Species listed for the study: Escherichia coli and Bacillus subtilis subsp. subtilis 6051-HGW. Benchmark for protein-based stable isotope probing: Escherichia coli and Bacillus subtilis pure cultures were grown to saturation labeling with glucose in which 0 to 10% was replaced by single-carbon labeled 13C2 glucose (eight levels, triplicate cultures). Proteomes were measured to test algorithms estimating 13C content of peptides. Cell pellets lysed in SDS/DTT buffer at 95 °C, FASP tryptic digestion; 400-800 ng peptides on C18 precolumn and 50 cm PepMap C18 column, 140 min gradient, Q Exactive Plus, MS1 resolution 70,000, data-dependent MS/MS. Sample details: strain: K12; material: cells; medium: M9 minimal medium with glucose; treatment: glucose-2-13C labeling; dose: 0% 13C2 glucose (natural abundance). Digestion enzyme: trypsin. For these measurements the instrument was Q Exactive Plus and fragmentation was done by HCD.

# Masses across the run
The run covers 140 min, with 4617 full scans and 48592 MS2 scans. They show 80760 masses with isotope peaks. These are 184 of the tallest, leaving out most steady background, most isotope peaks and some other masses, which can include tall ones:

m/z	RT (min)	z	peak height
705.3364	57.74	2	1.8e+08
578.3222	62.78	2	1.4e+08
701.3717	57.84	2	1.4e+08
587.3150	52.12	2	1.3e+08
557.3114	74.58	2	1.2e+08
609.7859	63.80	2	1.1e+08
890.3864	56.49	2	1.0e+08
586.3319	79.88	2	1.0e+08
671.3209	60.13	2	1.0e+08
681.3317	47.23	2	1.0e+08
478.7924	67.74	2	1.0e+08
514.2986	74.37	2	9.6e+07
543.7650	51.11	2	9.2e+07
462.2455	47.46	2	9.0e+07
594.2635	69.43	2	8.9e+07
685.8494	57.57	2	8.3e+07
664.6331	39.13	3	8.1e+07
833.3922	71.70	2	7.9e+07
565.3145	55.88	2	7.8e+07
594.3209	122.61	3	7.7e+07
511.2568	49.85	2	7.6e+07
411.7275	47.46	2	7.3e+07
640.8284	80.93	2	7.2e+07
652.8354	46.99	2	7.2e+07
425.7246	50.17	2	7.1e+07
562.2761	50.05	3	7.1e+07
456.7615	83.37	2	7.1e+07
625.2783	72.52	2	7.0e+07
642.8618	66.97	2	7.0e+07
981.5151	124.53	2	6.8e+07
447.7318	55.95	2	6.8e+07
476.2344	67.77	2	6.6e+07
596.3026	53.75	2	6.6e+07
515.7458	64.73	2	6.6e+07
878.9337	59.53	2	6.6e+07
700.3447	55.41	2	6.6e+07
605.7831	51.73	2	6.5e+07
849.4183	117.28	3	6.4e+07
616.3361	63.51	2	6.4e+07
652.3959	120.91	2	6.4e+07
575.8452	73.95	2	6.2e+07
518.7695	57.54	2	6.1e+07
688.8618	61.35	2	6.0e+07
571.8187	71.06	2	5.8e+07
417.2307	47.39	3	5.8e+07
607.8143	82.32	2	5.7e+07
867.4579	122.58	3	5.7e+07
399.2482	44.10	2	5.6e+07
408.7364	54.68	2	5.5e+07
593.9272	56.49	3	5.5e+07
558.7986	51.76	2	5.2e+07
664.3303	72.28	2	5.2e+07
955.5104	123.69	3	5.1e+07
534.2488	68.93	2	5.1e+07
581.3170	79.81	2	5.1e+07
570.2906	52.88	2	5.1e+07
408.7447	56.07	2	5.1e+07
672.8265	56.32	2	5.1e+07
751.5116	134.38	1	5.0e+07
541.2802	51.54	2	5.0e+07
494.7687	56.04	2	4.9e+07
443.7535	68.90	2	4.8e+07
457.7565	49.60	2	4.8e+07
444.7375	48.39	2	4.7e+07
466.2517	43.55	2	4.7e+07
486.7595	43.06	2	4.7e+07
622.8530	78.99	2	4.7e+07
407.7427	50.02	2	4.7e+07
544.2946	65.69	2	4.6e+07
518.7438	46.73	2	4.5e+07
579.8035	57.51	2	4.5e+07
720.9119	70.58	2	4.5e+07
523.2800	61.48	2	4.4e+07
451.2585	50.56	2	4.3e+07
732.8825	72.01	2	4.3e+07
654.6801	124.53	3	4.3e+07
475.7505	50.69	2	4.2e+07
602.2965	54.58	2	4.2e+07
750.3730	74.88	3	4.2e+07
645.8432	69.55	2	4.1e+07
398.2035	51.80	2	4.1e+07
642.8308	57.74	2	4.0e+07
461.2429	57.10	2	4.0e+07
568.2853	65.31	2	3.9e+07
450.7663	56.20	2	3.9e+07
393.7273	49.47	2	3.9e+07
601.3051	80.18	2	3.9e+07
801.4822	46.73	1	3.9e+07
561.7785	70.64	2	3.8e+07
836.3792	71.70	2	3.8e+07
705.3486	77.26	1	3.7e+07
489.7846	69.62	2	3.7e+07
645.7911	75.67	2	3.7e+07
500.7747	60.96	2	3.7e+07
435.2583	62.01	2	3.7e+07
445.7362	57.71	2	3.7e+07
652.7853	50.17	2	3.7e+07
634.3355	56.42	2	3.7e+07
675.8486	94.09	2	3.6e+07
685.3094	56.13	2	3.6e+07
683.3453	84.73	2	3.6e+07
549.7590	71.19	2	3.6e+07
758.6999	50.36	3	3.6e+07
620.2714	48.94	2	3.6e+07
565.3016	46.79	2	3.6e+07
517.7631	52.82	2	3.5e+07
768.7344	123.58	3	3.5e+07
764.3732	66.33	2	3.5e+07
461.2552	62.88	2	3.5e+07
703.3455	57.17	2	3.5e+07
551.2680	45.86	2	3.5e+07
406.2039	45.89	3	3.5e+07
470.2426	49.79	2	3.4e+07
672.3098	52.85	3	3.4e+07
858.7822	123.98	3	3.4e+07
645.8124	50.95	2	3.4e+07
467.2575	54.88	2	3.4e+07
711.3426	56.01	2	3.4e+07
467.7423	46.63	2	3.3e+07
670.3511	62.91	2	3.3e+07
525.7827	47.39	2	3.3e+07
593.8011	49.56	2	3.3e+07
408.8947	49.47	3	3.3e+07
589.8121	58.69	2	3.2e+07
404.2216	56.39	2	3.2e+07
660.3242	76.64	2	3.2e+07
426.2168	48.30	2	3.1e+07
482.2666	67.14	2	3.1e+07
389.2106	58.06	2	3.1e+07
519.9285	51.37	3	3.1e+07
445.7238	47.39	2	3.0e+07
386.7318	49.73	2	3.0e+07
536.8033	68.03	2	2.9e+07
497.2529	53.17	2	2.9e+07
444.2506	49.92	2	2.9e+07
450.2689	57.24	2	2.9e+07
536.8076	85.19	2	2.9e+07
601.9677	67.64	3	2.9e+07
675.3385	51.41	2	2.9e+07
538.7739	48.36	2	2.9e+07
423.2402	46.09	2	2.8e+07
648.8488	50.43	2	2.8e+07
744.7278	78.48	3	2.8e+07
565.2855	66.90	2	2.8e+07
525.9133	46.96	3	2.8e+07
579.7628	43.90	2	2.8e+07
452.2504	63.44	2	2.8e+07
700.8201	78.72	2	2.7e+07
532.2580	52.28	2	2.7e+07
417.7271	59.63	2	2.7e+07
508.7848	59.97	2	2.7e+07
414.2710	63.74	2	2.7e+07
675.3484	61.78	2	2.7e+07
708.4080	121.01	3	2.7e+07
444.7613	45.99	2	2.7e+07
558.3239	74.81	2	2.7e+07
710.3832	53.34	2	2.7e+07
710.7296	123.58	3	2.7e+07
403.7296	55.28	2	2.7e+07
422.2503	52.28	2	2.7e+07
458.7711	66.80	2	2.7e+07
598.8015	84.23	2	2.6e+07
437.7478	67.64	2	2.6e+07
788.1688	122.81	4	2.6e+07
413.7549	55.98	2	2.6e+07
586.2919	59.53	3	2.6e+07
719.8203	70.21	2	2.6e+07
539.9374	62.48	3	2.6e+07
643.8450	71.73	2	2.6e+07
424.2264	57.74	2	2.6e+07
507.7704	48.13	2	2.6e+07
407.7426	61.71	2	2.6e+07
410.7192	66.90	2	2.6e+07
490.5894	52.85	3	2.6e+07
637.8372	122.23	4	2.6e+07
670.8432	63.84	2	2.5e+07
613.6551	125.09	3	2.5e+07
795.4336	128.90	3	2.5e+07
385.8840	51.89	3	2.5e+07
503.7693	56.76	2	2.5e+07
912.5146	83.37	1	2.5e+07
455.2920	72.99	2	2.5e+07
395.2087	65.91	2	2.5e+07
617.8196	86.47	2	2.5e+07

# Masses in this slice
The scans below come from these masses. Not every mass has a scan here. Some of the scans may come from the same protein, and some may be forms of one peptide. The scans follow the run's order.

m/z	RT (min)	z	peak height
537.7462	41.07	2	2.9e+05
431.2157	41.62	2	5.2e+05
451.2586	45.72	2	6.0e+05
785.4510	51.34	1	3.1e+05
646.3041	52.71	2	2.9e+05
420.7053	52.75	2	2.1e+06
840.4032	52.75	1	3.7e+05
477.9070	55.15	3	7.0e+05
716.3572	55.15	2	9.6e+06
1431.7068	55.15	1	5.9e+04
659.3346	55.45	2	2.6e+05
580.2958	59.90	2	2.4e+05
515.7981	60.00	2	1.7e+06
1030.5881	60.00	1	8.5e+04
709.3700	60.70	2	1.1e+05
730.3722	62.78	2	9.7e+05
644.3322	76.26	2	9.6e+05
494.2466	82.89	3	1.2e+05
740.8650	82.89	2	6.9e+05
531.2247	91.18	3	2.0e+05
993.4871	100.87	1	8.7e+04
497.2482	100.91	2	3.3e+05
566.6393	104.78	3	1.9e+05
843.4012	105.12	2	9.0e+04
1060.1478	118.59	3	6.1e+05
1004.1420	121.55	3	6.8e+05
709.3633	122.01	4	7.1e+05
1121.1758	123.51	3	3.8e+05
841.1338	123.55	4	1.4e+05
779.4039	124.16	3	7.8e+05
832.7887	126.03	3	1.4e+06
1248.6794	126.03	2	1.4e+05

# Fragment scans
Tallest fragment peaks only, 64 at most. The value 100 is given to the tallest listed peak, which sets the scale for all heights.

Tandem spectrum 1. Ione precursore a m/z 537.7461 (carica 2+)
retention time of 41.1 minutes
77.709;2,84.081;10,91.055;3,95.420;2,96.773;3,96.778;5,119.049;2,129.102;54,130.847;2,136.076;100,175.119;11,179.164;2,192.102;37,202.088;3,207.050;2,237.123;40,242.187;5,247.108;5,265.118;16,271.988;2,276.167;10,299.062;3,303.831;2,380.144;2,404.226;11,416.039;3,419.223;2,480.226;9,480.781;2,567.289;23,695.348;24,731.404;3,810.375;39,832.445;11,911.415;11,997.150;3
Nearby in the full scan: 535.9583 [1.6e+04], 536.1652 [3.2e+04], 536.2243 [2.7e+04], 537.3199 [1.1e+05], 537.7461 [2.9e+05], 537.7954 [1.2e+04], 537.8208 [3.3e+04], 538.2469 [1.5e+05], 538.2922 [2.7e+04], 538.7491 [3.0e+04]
Explained peaks: [(175.119, "y1"), (276.167, "y2"), (404.226, "y3"), (567.289, "y4"), (695.348, "y5"), (810.375, "y6"), (911.415, "y7"), (265.118, "b2"), (380.144, "b3"), (247.108, "b2-H2O"), (237.123, "a2"), (136.076, "immonium Y")]
Candidates: {"YTDQYQTR": "secure"}
From: Membrane-bound lytic murein transglycosylase C (mltC, Q8XCS6)

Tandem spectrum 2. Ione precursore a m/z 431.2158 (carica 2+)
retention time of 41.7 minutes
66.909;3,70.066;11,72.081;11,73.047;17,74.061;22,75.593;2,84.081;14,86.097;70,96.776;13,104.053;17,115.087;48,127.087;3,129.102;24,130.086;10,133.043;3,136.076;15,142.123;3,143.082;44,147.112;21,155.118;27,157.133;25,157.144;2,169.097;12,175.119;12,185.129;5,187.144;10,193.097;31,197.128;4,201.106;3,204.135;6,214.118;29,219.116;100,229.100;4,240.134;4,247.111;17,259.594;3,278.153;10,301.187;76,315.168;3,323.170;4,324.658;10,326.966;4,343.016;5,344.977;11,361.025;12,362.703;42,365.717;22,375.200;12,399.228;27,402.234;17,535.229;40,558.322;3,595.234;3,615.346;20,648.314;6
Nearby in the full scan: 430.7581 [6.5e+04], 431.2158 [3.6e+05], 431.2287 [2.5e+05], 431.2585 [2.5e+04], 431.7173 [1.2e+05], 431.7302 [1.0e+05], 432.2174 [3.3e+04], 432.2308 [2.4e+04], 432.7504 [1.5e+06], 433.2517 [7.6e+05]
Explained peaks: [(175.119, "y1"), (375.200, "y3"), (535.229, "y4"), (648.314, "y5"), (324.658, "y5^2"), (143.082, "b2"), (214.118, "b3"), (115.087, "a2"), (86.097, "immonium L/I"), (133.043, "immonium C(cam)")]
Candidates: {"AAAIC[+57.0215]AER": "secure"}
From: Phosphate acetyltransferase (pta, P0A9M8)
Probable second peptide in the scan: M[+15.9949]VGGVTPGK [z=2] - y1 147.112, y2 204.135, b2 247.111, y3 301.187, y4 402.234, y6 558.322, y7 615.346

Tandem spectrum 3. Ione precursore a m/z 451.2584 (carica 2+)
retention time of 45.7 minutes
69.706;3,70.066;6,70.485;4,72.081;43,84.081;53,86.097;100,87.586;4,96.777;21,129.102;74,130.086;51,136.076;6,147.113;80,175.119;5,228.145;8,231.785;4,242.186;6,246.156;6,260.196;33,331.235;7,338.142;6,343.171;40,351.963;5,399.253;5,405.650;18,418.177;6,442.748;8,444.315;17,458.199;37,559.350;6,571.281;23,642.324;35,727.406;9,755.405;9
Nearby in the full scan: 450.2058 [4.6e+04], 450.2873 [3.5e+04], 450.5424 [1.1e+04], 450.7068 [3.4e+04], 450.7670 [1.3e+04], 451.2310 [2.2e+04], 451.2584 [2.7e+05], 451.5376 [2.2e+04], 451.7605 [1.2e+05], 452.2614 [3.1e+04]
Explained peaks: [(147.113, "y1"), (260.196, "y2"), (331.235, "y3"), (571.281, "b5"), (642.324, "b6"), (755.405, "b7"), (129.102, "y1-H2O"), (130.086, "y1-NH3"), (242.186, "y2-H2O"), (727.406, "a7"), (442.748, "parent-NH3^2"), (84.081, "immonium K-NH3"), (86.097, "immonium L/I")]
Candidates: {"KQAENALK": "probable"}
From: SPbeta prophage-derived uncharacterized protein YosB (yosB, O31887, Bacillus subtilis)

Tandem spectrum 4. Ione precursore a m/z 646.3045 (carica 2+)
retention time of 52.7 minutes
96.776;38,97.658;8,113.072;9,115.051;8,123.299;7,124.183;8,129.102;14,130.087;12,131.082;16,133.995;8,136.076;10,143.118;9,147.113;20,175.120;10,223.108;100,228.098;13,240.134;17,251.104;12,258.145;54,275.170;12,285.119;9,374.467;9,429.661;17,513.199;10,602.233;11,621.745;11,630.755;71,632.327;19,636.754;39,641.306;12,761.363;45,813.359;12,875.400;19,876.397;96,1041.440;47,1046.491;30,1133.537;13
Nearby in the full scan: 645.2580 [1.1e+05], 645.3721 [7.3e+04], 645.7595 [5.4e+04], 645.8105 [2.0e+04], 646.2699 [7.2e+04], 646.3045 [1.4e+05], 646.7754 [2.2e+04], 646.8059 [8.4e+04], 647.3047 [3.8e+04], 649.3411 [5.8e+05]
Explained peaks: nothing assigned
Candidates: unassigned

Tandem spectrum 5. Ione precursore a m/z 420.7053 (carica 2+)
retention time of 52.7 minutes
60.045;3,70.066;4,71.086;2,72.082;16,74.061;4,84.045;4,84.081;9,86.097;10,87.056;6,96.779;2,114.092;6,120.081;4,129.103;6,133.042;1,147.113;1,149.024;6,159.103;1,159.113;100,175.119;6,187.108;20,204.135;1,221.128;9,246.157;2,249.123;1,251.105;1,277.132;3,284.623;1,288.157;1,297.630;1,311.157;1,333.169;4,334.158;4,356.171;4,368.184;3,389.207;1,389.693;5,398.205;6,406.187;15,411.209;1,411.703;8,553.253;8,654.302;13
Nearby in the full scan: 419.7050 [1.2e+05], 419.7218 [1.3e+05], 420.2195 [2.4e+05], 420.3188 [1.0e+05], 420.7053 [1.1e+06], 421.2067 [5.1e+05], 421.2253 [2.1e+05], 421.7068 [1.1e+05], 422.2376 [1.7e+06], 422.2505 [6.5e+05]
Explained peaks: [(175.119, "y1"), (246.157, "y2"), (406.187, "y3"), (553.253, "y4"), (277.132, "y4^2"), (654.302, "y5"), (187.108, "b2"), (288.157, "b3"), (368.184, "y6-H2O^2"), (60.045, "a1"), (159.113, "a2"), (411.703, "parent-H2O^2"), (221.128, "internal-TF-CO"), (249.123, "internal-TF"), (72.082, "immonium V"), (74.061, "immonium T"), (120.081, "immonium F"), (133.042, "immonium C(cam)")]
Candidates: {"SVTFC[+57.0215]AR": "secure"}
From: Phosphate acetyltransferase (pta, P0A9M8)

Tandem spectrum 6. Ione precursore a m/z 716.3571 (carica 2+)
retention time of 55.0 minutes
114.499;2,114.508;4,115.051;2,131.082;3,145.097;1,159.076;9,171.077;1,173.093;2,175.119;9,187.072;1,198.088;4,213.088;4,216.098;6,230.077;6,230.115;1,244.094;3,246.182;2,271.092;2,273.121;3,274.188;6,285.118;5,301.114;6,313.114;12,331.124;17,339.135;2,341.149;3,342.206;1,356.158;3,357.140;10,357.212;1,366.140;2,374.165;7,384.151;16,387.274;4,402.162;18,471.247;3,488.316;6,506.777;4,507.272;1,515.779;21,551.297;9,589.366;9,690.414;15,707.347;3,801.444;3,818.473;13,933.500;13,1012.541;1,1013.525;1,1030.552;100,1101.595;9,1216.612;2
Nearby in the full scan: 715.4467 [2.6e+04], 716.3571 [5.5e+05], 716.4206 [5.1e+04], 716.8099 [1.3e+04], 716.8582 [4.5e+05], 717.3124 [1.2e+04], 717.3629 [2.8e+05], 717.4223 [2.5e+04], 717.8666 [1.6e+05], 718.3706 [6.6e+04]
Explained peaks: [(175.119, "y1"), (274.188, "y2"), (387.274, "y3"), (488.316, "y4"), (589.366, "y5"), (690.414, "y6"), (818.473, "y7"), (933.500, "y8"), (1030.552, "y9"), (515.779, "y9^2"), (1101.595, "y10"), (551.297, "y10^2"), (1216.612, "y11"), (159.076, "b2"), (216.098, "b3"), (331.124, "b4"), (402.162, "b5"), (801.444, "y7-NH3"), (1012.541, "y9-H2O"), (1013.525, "y9-NH3"), (506.777, "y9-H2O^2"), (507.272, "y9-NH3^2"), (198.088, "b3-H2O"), (313.114, "b4-H2O"), (384.151, "b5-H2O"), (131.082, "a2"), (374.165, "a5"), (707.347, "parent-H2O^2"), (115.051, "internal-GG"), (187.072, "internal-DA"), (213.088, "internal-PD"), (230.077, "internal-GGD"), (230.115, "internal-QT"), (244.094, "internal-DQ"), (301.114, "internal-GGDA")]
Candidates: {"TGGDAPDQTTTIVR": "secure"}
From: Phosphate acetyltransferase (pta, P0A9M8)

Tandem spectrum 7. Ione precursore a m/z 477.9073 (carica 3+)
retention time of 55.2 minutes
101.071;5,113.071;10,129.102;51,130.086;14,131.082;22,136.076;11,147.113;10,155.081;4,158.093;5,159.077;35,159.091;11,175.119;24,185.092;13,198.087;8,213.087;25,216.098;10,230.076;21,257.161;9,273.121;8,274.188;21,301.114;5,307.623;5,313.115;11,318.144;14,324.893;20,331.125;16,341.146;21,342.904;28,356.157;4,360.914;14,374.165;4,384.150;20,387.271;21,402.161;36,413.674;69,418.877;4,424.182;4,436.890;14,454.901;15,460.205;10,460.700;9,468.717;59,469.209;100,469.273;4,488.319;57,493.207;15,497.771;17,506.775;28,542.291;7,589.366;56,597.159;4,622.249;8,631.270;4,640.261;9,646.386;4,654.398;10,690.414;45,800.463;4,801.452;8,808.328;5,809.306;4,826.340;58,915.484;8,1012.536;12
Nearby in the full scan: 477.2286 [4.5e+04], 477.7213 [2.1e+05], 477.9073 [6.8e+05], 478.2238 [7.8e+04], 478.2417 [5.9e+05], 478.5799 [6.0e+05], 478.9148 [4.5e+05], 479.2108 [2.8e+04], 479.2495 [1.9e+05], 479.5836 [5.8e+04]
The same neutral mass as scan 6, in a different charge state and at about the same time. Recurring here: that scan's b4, b5, y1, y2, y3, y4, y5 and y6.
Explained peaks: [(175.119, "y1"), (274.188, "y2"), (387.271, "y3"), (488.319, "y4"), (589.366, "y5"), (690.414, "y6"), (159.077, "b2"), (216.098, "b3"), (331.125, "b4"), (402.161, "b5"), (158.093, "y1-NH3"), (257.161, "y2-NH3"), (800.463, "y7-H2O"), (801.452, "y7-NH3"), (915.484, "y8-H2O"), (1012.536, "y9-H2O"), (506.775, "y9-H2O^2"), (542.291, "y10-H2O^2"), (198.087, "b3-H2O"), (313.115, "b4-H2O"), (384.150, "b5-H2O"), (131.082, "a2"), (374.165, "a5"), (230.076, "internal-GGD"), (301.114, "internal-GGDA"), (341.146, "internal-PDQ"), (101.071, "immonium Q")]
Candidates: {"TGGDAPDQTTTIVR": "secure"}
From: Phosphate acetyltransferase (pta, P0A9M8)

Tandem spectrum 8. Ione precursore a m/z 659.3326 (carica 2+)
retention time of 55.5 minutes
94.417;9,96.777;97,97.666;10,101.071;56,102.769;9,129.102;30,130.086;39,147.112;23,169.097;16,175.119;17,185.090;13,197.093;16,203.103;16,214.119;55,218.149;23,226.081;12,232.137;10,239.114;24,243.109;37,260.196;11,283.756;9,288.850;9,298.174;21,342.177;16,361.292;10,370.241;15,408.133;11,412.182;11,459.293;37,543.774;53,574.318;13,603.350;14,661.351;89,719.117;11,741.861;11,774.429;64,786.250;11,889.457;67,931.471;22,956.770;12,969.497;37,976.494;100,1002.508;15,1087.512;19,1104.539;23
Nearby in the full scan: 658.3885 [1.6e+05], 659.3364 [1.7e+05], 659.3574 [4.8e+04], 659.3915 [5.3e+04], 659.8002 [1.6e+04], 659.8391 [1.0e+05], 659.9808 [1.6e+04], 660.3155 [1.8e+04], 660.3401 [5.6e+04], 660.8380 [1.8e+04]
Explained peaks: [(147.112, "y1"), (260.196, "y2"), (459.293, "y4"), (574.318, "y5"), (661.351, "y6"), (774.429, "y7"), (889.457, "y8"), (976.494, "y9"), (1104.539, "y10"), (214.119, "b2"), (342.177, "b3"), (129.102, "y1-H2O"), (130.086, "y1-NH3"), (370.241, "y3-H2O"), (543.774, "y10-H2O^2"), (197.093, "b2-NH3"), (412.182, "b4-NH3"), (243.109, "internal-NQ"), (101.071, "immonium Q")]
Candidates: {"VNQSDISDAQIK": "secure"}
From: Transcriptional regulator YqjI (yqjI, P64588)

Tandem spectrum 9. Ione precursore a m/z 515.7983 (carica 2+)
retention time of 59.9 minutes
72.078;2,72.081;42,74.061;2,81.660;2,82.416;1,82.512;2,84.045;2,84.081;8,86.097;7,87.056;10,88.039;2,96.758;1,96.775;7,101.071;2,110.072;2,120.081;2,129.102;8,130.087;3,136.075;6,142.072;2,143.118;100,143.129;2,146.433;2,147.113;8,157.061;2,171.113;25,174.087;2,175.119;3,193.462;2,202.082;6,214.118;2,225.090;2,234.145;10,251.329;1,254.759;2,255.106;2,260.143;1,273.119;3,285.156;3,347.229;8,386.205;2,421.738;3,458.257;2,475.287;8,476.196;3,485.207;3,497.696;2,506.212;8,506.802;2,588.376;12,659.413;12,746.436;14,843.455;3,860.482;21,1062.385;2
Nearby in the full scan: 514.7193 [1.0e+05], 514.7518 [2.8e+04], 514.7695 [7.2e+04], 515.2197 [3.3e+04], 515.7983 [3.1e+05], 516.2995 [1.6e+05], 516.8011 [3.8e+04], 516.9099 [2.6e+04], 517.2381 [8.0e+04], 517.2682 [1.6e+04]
Explained peaks: [(147.113, "y1"), (234.145, "y2"), (347.229, "y3"), (475.287, "y4"), (588.376, "y5"), (659.413, "y6"), (746.436, "y7"), (860.482, "y8"), (171.113, "b2"), (285.156, "b3"), (129.102, "y1-H2O"), (130.087, "y1-NH3"), (458.257, "y4-NH3"), (843.455, "y8-NH3"), (421.738, "y8-H2O^2"), (143.118, "a2"), (174.087, "internal-NS-CO"), (202.082, "internal-NS"), (214.118, "internal-VN"), (273.119, "internal-NSA"), (386.205, "internal-NSAL"), (72.081, "immonium V"), (84.045, "immonium Q-NH3"), (84.081, "immonium K-NH3"), (86.097, "immonium L/I"), (87.056, "immonium N"), (101.071, "immonium Q")]
Candidates: {"AVNSALQLSK": "secure"}
From: Ribonucleoside-diphosphate reductase 2 subunit alpha (nrdE, P39452)

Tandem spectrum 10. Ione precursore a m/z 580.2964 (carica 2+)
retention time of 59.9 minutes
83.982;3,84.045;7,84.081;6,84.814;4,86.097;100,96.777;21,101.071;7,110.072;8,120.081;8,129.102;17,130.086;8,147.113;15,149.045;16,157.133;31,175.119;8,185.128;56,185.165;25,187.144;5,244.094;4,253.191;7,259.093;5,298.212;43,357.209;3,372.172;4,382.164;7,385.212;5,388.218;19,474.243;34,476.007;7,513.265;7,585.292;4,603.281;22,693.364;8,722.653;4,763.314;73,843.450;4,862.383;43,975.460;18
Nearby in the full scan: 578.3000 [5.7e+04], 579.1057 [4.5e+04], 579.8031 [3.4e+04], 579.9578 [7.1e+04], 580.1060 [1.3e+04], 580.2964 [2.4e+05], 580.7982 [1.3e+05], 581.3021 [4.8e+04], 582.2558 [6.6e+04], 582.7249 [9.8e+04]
Explained peaks: [(175.119, "y1"), (474.243, "y5"), (603.281, "y6"), (763.314, "y7"), (382.164, "y7^2"), (862.383, "y8"), (975.460, "y9"), (185.128, "b2"), (298.212, "b3"), (157.133, "a2"), (244.094, "internal-EGG"), (84.045, "immonium E-H2O"), (86.097, "immonium L/I"), (101.071, "immonium Q")]
Candidates: {"IALVC[+57.0215]EGGGQR": "secure"}
From: Uncharacterized protein YjjU (yjjU, P39407)

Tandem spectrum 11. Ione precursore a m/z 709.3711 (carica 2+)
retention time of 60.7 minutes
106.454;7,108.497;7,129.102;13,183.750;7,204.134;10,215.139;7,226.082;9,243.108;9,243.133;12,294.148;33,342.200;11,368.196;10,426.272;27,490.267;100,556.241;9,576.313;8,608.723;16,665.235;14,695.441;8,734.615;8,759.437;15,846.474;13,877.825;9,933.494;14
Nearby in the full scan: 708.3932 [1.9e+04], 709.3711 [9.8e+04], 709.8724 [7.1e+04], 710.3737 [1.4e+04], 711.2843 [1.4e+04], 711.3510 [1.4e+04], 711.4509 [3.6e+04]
Explained peaks: [(294.148, "y2"), (490.267, "y4"), (759.437, "y7"), (846.474, "y8"), (933.494, "y9"), (243.133, "b2"), (129.102, "y1-H2O"), (426.272, "y4-CH4SO"), (695.441, "y7-CH4SO"), (215.139, "a2"), (243.108, "internal-NQ")]
Candidates: {"IENQSSGVIPVM[+15.9949]K": "secure"}
From: Ribonucleoside-diphosphate reductase 2 subunit alpha (nrdE, P39452)

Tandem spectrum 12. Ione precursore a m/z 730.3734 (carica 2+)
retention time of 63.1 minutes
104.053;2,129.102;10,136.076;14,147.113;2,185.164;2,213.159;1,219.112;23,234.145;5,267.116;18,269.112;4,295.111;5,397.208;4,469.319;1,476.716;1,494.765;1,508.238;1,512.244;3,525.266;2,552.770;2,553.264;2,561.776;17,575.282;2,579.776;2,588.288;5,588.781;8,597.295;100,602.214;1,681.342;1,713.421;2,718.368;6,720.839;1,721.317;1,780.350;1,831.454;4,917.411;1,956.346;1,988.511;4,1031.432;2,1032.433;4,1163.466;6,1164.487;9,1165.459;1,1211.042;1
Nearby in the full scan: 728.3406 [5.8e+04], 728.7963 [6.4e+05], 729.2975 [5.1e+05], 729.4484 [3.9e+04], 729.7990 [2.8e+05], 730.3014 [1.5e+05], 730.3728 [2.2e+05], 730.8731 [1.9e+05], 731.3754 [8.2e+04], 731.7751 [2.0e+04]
Explained peaks: nothing assigned
Candidates: unassigned

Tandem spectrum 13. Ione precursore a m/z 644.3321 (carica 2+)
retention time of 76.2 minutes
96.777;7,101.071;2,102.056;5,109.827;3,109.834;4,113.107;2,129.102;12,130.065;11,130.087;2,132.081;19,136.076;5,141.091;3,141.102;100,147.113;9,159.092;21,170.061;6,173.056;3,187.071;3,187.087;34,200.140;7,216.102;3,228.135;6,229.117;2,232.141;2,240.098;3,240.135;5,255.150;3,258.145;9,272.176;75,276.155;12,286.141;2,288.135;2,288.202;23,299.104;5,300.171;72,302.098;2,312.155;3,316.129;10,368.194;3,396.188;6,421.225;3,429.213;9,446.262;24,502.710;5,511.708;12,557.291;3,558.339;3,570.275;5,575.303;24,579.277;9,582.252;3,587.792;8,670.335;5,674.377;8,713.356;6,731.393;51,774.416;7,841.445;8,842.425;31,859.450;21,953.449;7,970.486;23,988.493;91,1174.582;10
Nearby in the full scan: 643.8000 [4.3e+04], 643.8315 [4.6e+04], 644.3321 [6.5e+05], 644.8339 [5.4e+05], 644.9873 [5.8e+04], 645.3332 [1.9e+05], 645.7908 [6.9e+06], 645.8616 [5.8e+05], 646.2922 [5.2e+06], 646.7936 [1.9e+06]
Explained peaks: [(147.113, "y1"), (276.155, "y2"), (446.262, "y4"), (575.303, "y5"), (674.377, "y6"), (731.393, "y7"), (859.450, "y8"), (988.493, "y9"), (1174.582, "y10"), (587.792, "y10^2"), (300.171, "b2"), (429.213, "b3"), (713.356, "b6"), (129.102, "y1-H2O"), (130.087, "y1-NH3"), (258.145, "y2-H2O"), (557.291, "y5-H2O"), (841.445, "y8-H2O"), (842.425, "y8-NH3"), (421.225, "y8-H2O^2"), (970.486, "y9-H2O"), (579.277, "y10-NH3^2"), (272.176, "a2"), (187.071, "internal-EG"), (229.117, "internal-VE"), (286.141, "internal-GVE"), (288.135, "internal-WE-CO"), (316.129, "internal-WE"), (101.071, "immonium Q"), (102.056, "immonium E"), (159.092, "immonium W")]
Candidates: {"LWEQGVEGIEK": "secure"}
From: Phosphoadenosine 5'-phosphosulfate reductase (cysH, P17854)

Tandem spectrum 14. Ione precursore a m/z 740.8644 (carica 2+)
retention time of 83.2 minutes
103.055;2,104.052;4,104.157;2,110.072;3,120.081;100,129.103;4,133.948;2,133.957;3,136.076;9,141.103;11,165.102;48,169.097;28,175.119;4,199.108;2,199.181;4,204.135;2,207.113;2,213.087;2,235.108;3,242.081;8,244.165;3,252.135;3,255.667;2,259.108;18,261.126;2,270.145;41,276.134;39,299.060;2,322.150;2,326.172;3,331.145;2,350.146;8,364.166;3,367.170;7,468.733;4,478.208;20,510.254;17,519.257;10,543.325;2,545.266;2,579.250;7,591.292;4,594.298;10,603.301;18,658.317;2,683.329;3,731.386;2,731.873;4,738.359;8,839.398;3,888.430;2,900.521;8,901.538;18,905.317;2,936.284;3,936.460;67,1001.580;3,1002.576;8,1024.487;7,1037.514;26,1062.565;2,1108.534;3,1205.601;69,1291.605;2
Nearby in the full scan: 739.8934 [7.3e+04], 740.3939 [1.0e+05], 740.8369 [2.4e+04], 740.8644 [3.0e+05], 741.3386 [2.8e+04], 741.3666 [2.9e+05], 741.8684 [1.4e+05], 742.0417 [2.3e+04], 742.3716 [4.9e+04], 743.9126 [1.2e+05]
Explained peaks: [(204.135, "y2"), (364.166, "y3"), (478.208, "y4"), (591.292, "y5"), (738.359, "y6"), (839.398, "y7"), (936.460, "y8"), (468.733, "y8^2"), (1037.514, "y9"), (519.257, "y9^2"), (1108.534, "y10"), (1205.601, "y11"), (603.301, "y11^2"), (276.134, "b2"), (545.266, "b5"), (129.103, "y1-H2O"), (510.254, "y9-H2O^2"), (594.298, "y11-H2O^2"), (658.317, "y12-H2O^2"), (259.108, "b2-NH3"), (141.103, "internal-PA-CO"), (169.097, "internal-PA"), (199.108, "internal-TP"), (252.135, "internal-PAT-H2O"), (270.145, "internal-PAT"), (120.081, "immonium F")]
Candidates: {"FQPATPTFLNC[+57.0215]GK": "secure"}
From: Ribonucleoside-diphosphate reductase 2 subunit alpha (nrdE, P39452)

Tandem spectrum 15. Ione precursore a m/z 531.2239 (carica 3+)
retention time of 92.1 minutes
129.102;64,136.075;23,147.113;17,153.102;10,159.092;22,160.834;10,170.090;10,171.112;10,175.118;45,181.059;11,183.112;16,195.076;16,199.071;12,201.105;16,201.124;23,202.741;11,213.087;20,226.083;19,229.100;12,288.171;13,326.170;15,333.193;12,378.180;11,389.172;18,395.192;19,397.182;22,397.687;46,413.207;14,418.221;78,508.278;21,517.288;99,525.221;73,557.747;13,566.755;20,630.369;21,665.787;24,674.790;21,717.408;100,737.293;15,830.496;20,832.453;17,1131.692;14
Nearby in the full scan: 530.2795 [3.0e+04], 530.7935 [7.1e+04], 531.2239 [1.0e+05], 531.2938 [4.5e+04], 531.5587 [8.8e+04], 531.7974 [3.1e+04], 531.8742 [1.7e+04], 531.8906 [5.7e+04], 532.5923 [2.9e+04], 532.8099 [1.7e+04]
Explained peaks: nothing assigned
Candidates: no reliable match

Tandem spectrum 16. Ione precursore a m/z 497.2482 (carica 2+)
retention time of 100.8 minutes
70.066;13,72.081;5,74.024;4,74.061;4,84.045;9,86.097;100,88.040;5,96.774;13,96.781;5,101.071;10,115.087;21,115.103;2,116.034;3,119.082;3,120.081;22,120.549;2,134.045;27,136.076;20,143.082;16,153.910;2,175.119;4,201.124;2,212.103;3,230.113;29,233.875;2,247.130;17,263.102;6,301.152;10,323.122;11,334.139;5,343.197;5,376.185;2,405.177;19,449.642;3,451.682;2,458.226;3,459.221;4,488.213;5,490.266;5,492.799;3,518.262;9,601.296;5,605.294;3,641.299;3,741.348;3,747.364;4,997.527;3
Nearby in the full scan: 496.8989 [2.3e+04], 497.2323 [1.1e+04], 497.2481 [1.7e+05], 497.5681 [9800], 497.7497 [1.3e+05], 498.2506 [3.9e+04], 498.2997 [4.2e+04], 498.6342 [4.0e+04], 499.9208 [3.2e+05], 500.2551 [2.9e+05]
Explained peaks: [(134.045, "y1"), (247.130, "y2"), (143.082, "b2"), (405.177, "b4"), (518.262, "b5"), (747.364, "b7"), (116.034, "y1-H2O"), (458.226, "y4-H2O"), (601.296, "b6-H2O"), (115.087, "a2"), (490.266, "a5"), (212.103, "internal-TQ-H2O"), (230.113, "internal-TQ"), (263.102, "internal-FD"), (334.139, "internal-AFD"), (343.197, "internal-ITQ"), (376.185, "internal-FDI"), (74.061, "immonium T"), (84.045, "immonium Q-NH3"), (86.097, "immonium L/I"), (88.040, "immonium D"), (101.071, "immonium Q"), (120.081, "immonium F")]
Candidates: {"AAFDITQLD": "secure"}
From: Transcriptional regulator YqjI (yqjI, P64588)

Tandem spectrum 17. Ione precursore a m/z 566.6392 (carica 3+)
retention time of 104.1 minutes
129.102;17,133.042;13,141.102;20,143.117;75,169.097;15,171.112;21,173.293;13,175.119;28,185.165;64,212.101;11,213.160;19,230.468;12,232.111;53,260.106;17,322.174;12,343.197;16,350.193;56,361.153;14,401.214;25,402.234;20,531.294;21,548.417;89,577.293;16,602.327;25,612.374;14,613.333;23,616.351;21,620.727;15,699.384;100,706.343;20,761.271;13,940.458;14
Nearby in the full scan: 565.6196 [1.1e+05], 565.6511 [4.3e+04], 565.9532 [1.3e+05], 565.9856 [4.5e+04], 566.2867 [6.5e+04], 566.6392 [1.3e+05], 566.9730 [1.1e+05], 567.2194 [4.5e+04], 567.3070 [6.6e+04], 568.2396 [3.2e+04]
Explained peaks: [(175.119, "y1"), (531.294, "y4"), (602.327, "y5"), (699.384, "y6"), (350.193, "y6^2"), (171.112, "b2"), (343.197, "b4"), (143.117, "a2"), (361.153, "internal-TC[+57.0215]V"), (133.042, "immonium C(cam)")]
Candidates: {"GIATC[+57.0215]VLLGNPAEINR": "probable"}
From: Phosphate acetyltransferase (pta, P0A9M8)

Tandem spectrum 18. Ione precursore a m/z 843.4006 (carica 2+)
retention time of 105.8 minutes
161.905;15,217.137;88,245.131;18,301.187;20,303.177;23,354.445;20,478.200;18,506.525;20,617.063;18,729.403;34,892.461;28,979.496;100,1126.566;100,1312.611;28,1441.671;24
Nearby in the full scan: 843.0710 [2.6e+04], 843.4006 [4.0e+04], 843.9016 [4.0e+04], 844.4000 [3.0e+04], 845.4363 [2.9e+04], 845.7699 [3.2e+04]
Explained peaks: [(303.177, "y3"), (729.403, "y7"), (892.461, "y8"), (979.496, "y9"), (1126.566, "y10"), (1441.671, "y13"), (245.131, "b2"), (217.137, "a2")]
Candidates: {"MLEDAFSYANQLGAR": "secure"}
From: Ribonucleoside-diphosphate reductase 2 subunit alpha (nrdE, P39452)

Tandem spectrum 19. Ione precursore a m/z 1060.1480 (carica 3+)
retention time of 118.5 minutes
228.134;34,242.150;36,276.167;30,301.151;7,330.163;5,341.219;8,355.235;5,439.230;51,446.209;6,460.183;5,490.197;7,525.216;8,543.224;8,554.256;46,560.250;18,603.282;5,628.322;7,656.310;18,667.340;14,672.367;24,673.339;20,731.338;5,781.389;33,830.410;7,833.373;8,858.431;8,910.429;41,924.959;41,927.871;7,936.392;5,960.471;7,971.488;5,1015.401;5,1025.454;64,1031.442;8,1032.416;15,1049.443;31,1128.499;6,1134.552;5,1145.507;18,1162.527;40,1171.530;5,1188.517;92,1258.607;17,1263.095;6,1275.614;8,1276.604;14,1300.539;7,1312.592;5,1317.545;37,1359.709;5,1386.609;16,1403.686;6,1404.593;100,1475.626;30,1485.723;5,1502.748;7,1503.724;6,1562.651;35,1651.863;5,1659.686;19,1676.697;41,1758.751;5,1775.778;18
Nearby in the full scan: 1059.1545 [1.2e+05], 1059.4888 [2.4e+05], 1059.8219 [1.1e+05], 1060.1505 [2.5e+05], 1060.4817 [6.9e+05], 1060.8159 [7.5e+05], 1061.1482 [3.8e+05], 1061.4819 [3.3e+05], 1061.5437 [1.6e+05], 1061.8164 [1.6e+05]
Explained peaks: [(276.167, "y2"), (439.230, "y3"), (554.256, "y4"), (667.340, "y5"), (781.389, "y6"), (910.429, "y7"), (1025.454, "y8"), (1188.517, "y9"), (1317.545, "y10"), (1404.593, "y11"), (1475.626, "y12"), (1562.651, "y13"), (1676.697, "y14"), (1775.778, "y15"), (228.134, "b2"), (446.209, "b4"), (560.250, "b5"), (673.339, "b6"), (833.373, "b7"), (1049.443, "b9"), (1162.527, "b10"), (1275.614, "b11"), (1403.686, "b12"), (1502.748, "b13"), (1300.539, "y10-NH3"), (1659.686, "y14-NH3"), (1758.751, "y15-NH3"), (543.224, "b5-NH3"), (656.310, "b6-NH3"), (1031.442, "b9-H2O"), (1032.416, "b9-NH3"), (1145.507, "b10-NH3"), (1485.723, "b13-NH3"), (242.150, "internal-LQ"), (301.151, "internal-VNS"), (341.219, "internal-LQV"), (355.235, "internal-ILQ"), (490.197, "internal-LC[+57.0215]SE")]
Candidates: {"INMSNLC[+57.0215]SEILQVNSASEYDENLDYTR": "secure"}
From: Ribonucleoside-diphosphate reductase 2 subunit alpha (nrdE, P39452)

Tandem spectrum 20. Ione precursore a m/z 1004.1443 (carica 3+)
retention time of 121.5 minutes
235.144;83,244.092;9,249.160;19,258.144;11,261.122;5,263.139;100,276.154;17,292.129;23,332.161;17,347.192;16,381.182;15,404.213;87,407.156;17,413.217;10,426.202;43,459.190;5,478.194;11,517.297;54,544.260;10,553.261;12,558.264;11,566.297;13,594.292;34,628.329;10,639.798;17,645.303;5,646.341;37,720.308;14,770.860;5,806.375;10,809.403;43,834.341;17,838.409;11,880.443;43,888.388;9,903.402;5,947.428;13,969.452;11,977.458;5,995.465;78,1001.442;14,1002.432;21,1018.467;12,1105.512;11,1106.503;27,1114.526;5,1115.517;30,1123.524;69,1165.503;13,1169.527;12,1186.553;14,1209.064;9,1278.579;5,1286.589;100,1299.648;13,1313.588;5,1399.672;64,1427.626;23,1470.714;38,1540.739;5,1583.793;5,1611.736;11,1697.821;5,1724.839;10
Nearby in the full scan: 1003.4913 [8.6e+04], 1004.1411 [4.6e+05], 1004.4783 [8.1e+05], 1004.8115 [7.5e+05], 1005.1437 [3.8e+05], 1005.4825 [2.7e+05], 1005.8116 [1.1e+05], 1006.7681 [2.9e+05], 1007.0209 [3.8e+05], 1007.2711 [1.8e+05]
Explained peaks: [(276.154, "y2"), (347.192, "y3"), (404.213, "y4"), (517.297, "y5"), (646.341, "y6"), (809.403, "y7"), (880.443, "y8"), (995.465, "y9"), (1123.524, "y10"), (1286.589, "y11"), (1399.672, "y12"), (1470.714, "y13"), (1583.793, "y14"), (1697.821, "y15"), (1209.064, "y21^2"), (263.139, "b2"), (426.202, "b3"), (594.292, "b5"), (838.409, "b7"), (969.452, "b8"), (1313.588, "b11"), (1427.626, "b12"), (1611.736, "b14"), (1724.839, "b15"), (258.144, "y2-H2O"), (628.329, "y6-H2O"), (977.458, "y9-H2O"), (1105.512, "y10-H2O"), (1106.503, "y10-NH3"), (553.261, "y10-H2O^2"), (235.144, "a2"), (566.297, "a5"), (244.092, "internal-NE"), (261.122, "internal-YP"), (292.129, "internal-YQ"), (332.161, "internal-YPA"), (407.156, "internal-YQD"), (413.217, "internal-PAPF"), (478.194, "internal-YQDA"), (544.260, "internal-PAPFM"), (645.303, "internal-PAPFMT")]
Candidates: {"VYYPAPFMTNENLALYQDAYEIGAEK": "secure"}
From: Ribonucleoside-diphosphate reductase 2 subunit alpha (nrdE, P39452)

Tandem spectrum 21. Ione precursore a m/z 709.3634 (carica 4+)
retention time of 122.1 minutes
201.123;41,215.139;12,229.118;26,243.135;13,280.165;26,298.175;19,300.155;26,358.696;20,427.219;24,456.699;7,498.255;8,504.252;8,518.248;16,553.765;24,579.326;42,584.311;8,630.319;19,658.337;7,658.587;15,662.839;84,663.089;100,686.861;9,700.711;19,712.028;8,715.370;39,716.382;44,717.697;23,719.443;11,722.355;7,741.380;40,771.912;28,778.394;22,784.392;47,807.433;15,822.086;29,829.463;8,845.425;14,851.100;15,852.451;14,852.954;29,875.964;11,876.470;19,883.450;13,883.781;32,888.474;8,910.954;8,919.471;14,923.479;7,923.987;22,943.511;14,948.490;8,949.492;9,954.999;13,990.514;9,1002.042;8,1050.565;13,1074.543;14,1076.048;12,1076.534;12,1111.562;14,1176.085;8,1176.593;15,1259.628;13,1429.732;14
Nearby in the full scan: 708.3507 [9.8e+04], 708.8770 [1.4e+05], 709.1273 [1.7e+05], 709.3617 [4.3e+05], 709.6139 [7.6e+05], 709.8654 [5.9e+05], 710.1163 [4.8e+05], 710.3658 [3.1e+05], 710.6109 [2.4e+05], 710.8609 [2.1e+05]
Explained peaks: [(579.326, "y5"), (716.382, "y6"), (358.696, "y6^2"), (829.463, "y7"), (943.511, "y8"), (1074.543, "y9"), (1259.628, "y11"), (630.319, "y11^2"), (686.861, "y12^2"), (1429.732, "y13"), (715.370, "y13^2"), (771.912, "y14^2"), (807.433, "y15^2"), (875.964, "y16^2"), (584.311, "y16^3"), (919.471, "y17^2"), (954.999, "y18^2"), (990.514, "y19^2"), (1076.048, "y21^2"), (717.697, "y21^3"), (1111.562, "y22^2"), (1176.085, "y23^2"), (784.392, "y23^3"), (822.086, "y24^3"), (851.100, "y25^3"), (883.450, "y26^3"), (662.839, "y26^4"), (741.380, "b8"), (910.954, "y17-NH3^2"), (201.123, "internal-SI"), (215.139, "internal-IE-CO"), (243.135, "internal-IE"), (280.165, "internal-PSI-H2O"), (298.175, "internal-PSI"), (427.219, "internal-PSIE"), (498.255, "internal-PSIEA"), (663.089, "y26^4 13C"), (876.470, "y16^2 13C"), (883.781, "y26^3 13C"), (1176.593, "y23^2 13C")]
Candidates: {"SVPSIEAGNAASHAIGLGQMNLHGYLAR": "secure"}
From: Ribonucleoside-diphosphate reductase 2 subunit alpha (nrdE, P39452)

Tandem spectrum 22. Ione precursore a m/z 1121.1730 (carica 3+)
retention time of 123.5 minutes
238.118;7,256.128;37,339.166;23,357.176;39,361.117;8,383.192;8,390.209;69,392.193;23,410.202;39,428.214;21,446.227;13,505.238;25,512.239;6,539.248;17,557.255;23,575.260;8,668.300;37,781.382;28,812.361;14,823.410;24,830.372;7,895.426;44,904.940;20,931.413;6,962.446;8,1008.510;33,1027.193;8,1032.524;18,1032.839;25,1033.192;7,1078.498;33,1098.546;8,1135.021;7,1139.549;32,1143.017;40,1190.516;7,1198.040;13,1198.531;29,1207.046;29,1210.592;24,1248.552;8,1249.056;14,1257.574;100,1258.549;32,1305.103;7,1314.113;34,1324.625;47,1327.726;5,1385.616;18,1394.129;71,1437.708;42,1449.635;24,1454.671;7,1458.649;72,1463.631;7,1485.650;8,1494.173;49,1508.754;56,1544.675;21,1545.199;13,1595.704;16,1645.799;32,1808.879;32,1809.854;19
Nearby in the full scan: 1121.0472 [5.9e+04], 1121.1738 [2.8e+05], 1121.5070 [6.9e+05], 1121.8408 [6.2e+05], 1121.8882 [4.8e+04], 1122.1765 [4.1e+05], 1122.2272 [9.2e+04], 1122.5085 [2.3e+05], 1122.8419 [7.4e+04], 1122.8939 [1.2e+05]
Explained peaks: [(390.209, "y4"), (505.238, "y5"), (668.300, "y6"), (781.382, "y7"), (895.426, "y8"), (1008.510, "y9"), (1139.549, "y10"), (1210.592, "y11"), (1324.625, "y12"), (1437.708, "y13"), (1508.754, "y14"), (1645.799, "y15"), (823.410, "y15^2"), (1808.879, "y16"), (904.940, "y16^2"), (962.446, "y17^2"), (1078.498, "y19^2"), (1143.017, "y20^2"), (1207.046, "y21^2"), (1257.574, "y22^2"), (1314.113, "y23^2"), (1394.129, "y24^2"), (1458.649, "y25^2"), (1494.173, "y26^2"), (1544.675, "y27^2"), (446.227, "b5"), (575.260, "b6"), (1198.040, "y21-H2O^2"), (1198.531, "y21-NH3^2"), (1248.552, "y22-H2O^2"), (1249.056, "y22-NH3^2"), (1305.103, "y23-H2O^2"), (1385.616, "y24-NH3^2"), (1449.635, "y25-H2O^2"), (1485.650, "y26-NH3^2"), (256.128, "b3-H2O"), (357.176, "b4-H2O"), (428.214, "b5-H2O"), (557.255, "b6-H2O"), (830.372, "b8-H2O"), (931.413, "b9-H2O"), (361.117, "internal-AEC[+57.0215]")]
Candidates: {"ATTTAEC[+57.0215]LTQETMDYHALNAMLNLYDSAGR": "secure"}
From: Ribonucleoside-diphosphate reductase 2 subunit alpha (nrdE, P39452)

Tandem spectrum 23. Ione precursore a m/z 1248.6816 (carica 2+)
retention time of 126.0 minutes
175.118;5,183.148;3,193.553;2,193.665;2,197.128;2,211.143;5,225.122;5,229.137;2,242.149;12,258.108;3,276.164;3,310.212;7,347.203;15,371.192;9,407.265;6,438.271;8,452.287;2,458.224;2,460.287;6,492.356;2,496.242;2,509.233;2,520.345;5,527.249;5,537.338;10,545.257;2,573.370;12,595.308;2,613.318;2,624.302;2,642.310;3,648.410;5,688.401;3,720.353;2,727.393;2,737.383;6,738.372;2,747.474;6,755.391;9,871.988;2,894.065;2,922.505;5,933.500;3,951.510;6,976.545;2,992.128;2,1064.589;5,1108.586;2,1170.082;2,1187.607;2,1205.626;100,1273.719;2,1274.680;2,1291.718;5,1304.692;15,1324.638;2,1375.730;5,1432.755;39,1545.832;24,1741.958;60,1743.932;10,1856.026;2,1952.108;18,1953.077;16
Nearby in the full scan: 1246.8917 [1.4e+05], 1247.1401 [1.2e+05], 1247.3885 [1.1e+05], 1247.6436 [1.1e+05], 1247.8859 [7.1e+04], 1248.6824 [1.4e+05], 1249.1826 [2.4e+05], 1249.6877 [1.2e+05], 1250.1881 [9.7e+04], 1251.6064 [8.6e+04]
Explained peaks: [(175.118, "y1"), (276.164, "y2"), (347.203, "y3"), (460.287, "y4"), (573.370, "y5"), (688.401, "y6"), (922.505, "y8"), (1108.586, "y9"), (1205.626, "y10"), (1304.692, "y11"), (1375.730, "y12"), (1432.755, "y13"), (1545.832, "y14"), (1741.958, "y16"), (1952.108, "y18"), (976.545, "y18^2"), (242.149, "b2"), (371.192, "b3"), (458.224, "b4"), (545.257, "b5"), (642.310, "b6"), (755.391, "b7"), (951.510, "b9"), (1064.589, "b10"), (1291.718, "b13"), (1187.607, "y10-H2O"), (225.122, "b2-NH3"), (527.249, "b5-H2O"), (624.302, "b6-H2O"), (737.383, "b7-H2O"), (738.372, "b7-NH3"), (933.500, "b9-H2O"), (1273.719, "b13-H2O"), (1274.680, "b13-NH3"), (727.393, "a7"), (183.148, "internal-PL-CO"), (197.128, "internal-PV"), (211.143, "internal-PL"), (258.108, "internal-QE"), (310.212, "internal-LPV"), (407.265, "internal-PLPV"), (438.271, "internal-PVLGA"), (520.345, "internal-PLPVL"), (537.338, "internal-PVLGAV")]
Candidates: {"LQESSPLPVLGAVPWSFDLIATR": "secure"}
From: Phosphate acetyltransferase (pta, P0A9M8)

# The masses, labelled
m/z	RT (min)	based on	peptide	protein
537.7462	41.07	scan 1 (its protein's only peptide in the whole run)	YTDQYQTR	mltC (rests on one peptide)
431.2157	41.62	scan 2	AAAIC[+57.0215]AER	pta
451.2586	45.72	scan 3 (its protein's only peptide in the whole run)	KQAENALK	yosB (rests on one peptide)
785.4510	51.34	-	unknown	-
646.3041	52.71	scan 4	unknown	-
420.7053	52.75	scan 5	SVTFC[+57.0215]AR	pta
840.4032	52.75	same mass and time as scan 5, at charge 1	SVTFC[+57.0215]AR	pta
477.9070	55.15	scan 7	TGGDAPDQTTTIVR	pta
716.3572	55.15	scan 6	TGGDAPDQTTTIVR	pta
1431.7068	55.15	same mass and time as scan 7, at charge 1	TGGDAPDQTTTIVR	pta
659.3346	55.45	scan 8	VNQSDISDAQIK	yqjI
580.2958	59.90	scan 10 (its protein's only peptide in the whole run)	IALVC[+57.0215]EGGGQR	yjjU (rests on one peptide)
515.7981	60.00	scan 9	AVNSALQLSK	nrdE
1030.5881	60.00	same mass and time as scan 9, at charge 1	AVNSALQLSK	nrdE
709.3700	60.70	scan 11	IENQSSGVIPVM[+15.9949]K	nrdE
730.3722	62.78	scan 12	unknown	-
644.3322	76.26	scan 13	LWEQGVEGIEK	cysH
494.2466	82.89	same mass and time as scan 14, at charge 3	FQPATPTFLNC[+57.0215]GK	nrdE
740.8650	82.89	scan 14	FQPATPTFLNC[+57.0215]GK	nrdE
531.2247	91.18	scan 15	unknown	-
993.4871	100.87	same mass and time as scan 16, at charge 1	AAFDITQLD	yqjI
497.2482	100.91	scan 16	AAFDITQLD	yqjI
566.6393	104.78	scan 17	GIATC[+57.0215]VLLGNPAEINR	pta
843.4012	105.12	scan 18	MLEDAFSYANQLGAR	nrdE
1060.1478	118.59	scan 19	INMSNLC[+57.0215]SEILQVNSASEYDENLDYTR	nrdE
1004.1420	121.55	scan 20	VYYPAPFMTNENLALYQDAYEIGAEK	nrdE
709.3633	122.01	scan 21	SVPSIEAGNAASHAIGLGQMNLHGYLAR	nrdE
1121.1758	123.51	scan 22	ATTTAEC[+57.0215]LTQETMDYHALNAMLNLYDSAGR	nrdE
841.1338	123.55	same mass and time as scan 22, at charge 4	ATTTAEC[+57.0215]LTQETMDYHALNAMLNLYDSAGR	nrdE
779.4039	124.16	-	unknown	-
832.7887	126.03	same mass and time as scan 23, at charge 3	LQESSPLPVLGAVPWSFDLIATR	pta
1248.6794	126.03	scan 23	LQESSPLPVLGAVPWSFDLIATR	pta

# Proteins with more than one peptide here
- Scans 2, 5, 6, 7, 17 and 23: 5 peptides of Phosphate acetyltransferase (pta, P0A9M8). These scans cover residues 45-58, 209-231, 256-262 and 420-443 of its 714 residues.
- Scans 8 and 16: 2 peptides of Transcriptional regulator YqjI (yqjI, P64588). These scans cover residues 179-190 and 199-207 of its 207 residues.
- Scans 9, 11, 14, 18, 19, 20, 21 and 22: 8 peptides of Ribonucleoside-diphosphate reductase 2 subunit alpha (nrdE, P39452). These scans cover residues 2-31, 157-169, 193-202, 224-251, 382-408, 453-480 and 620-645 of its 714 residues.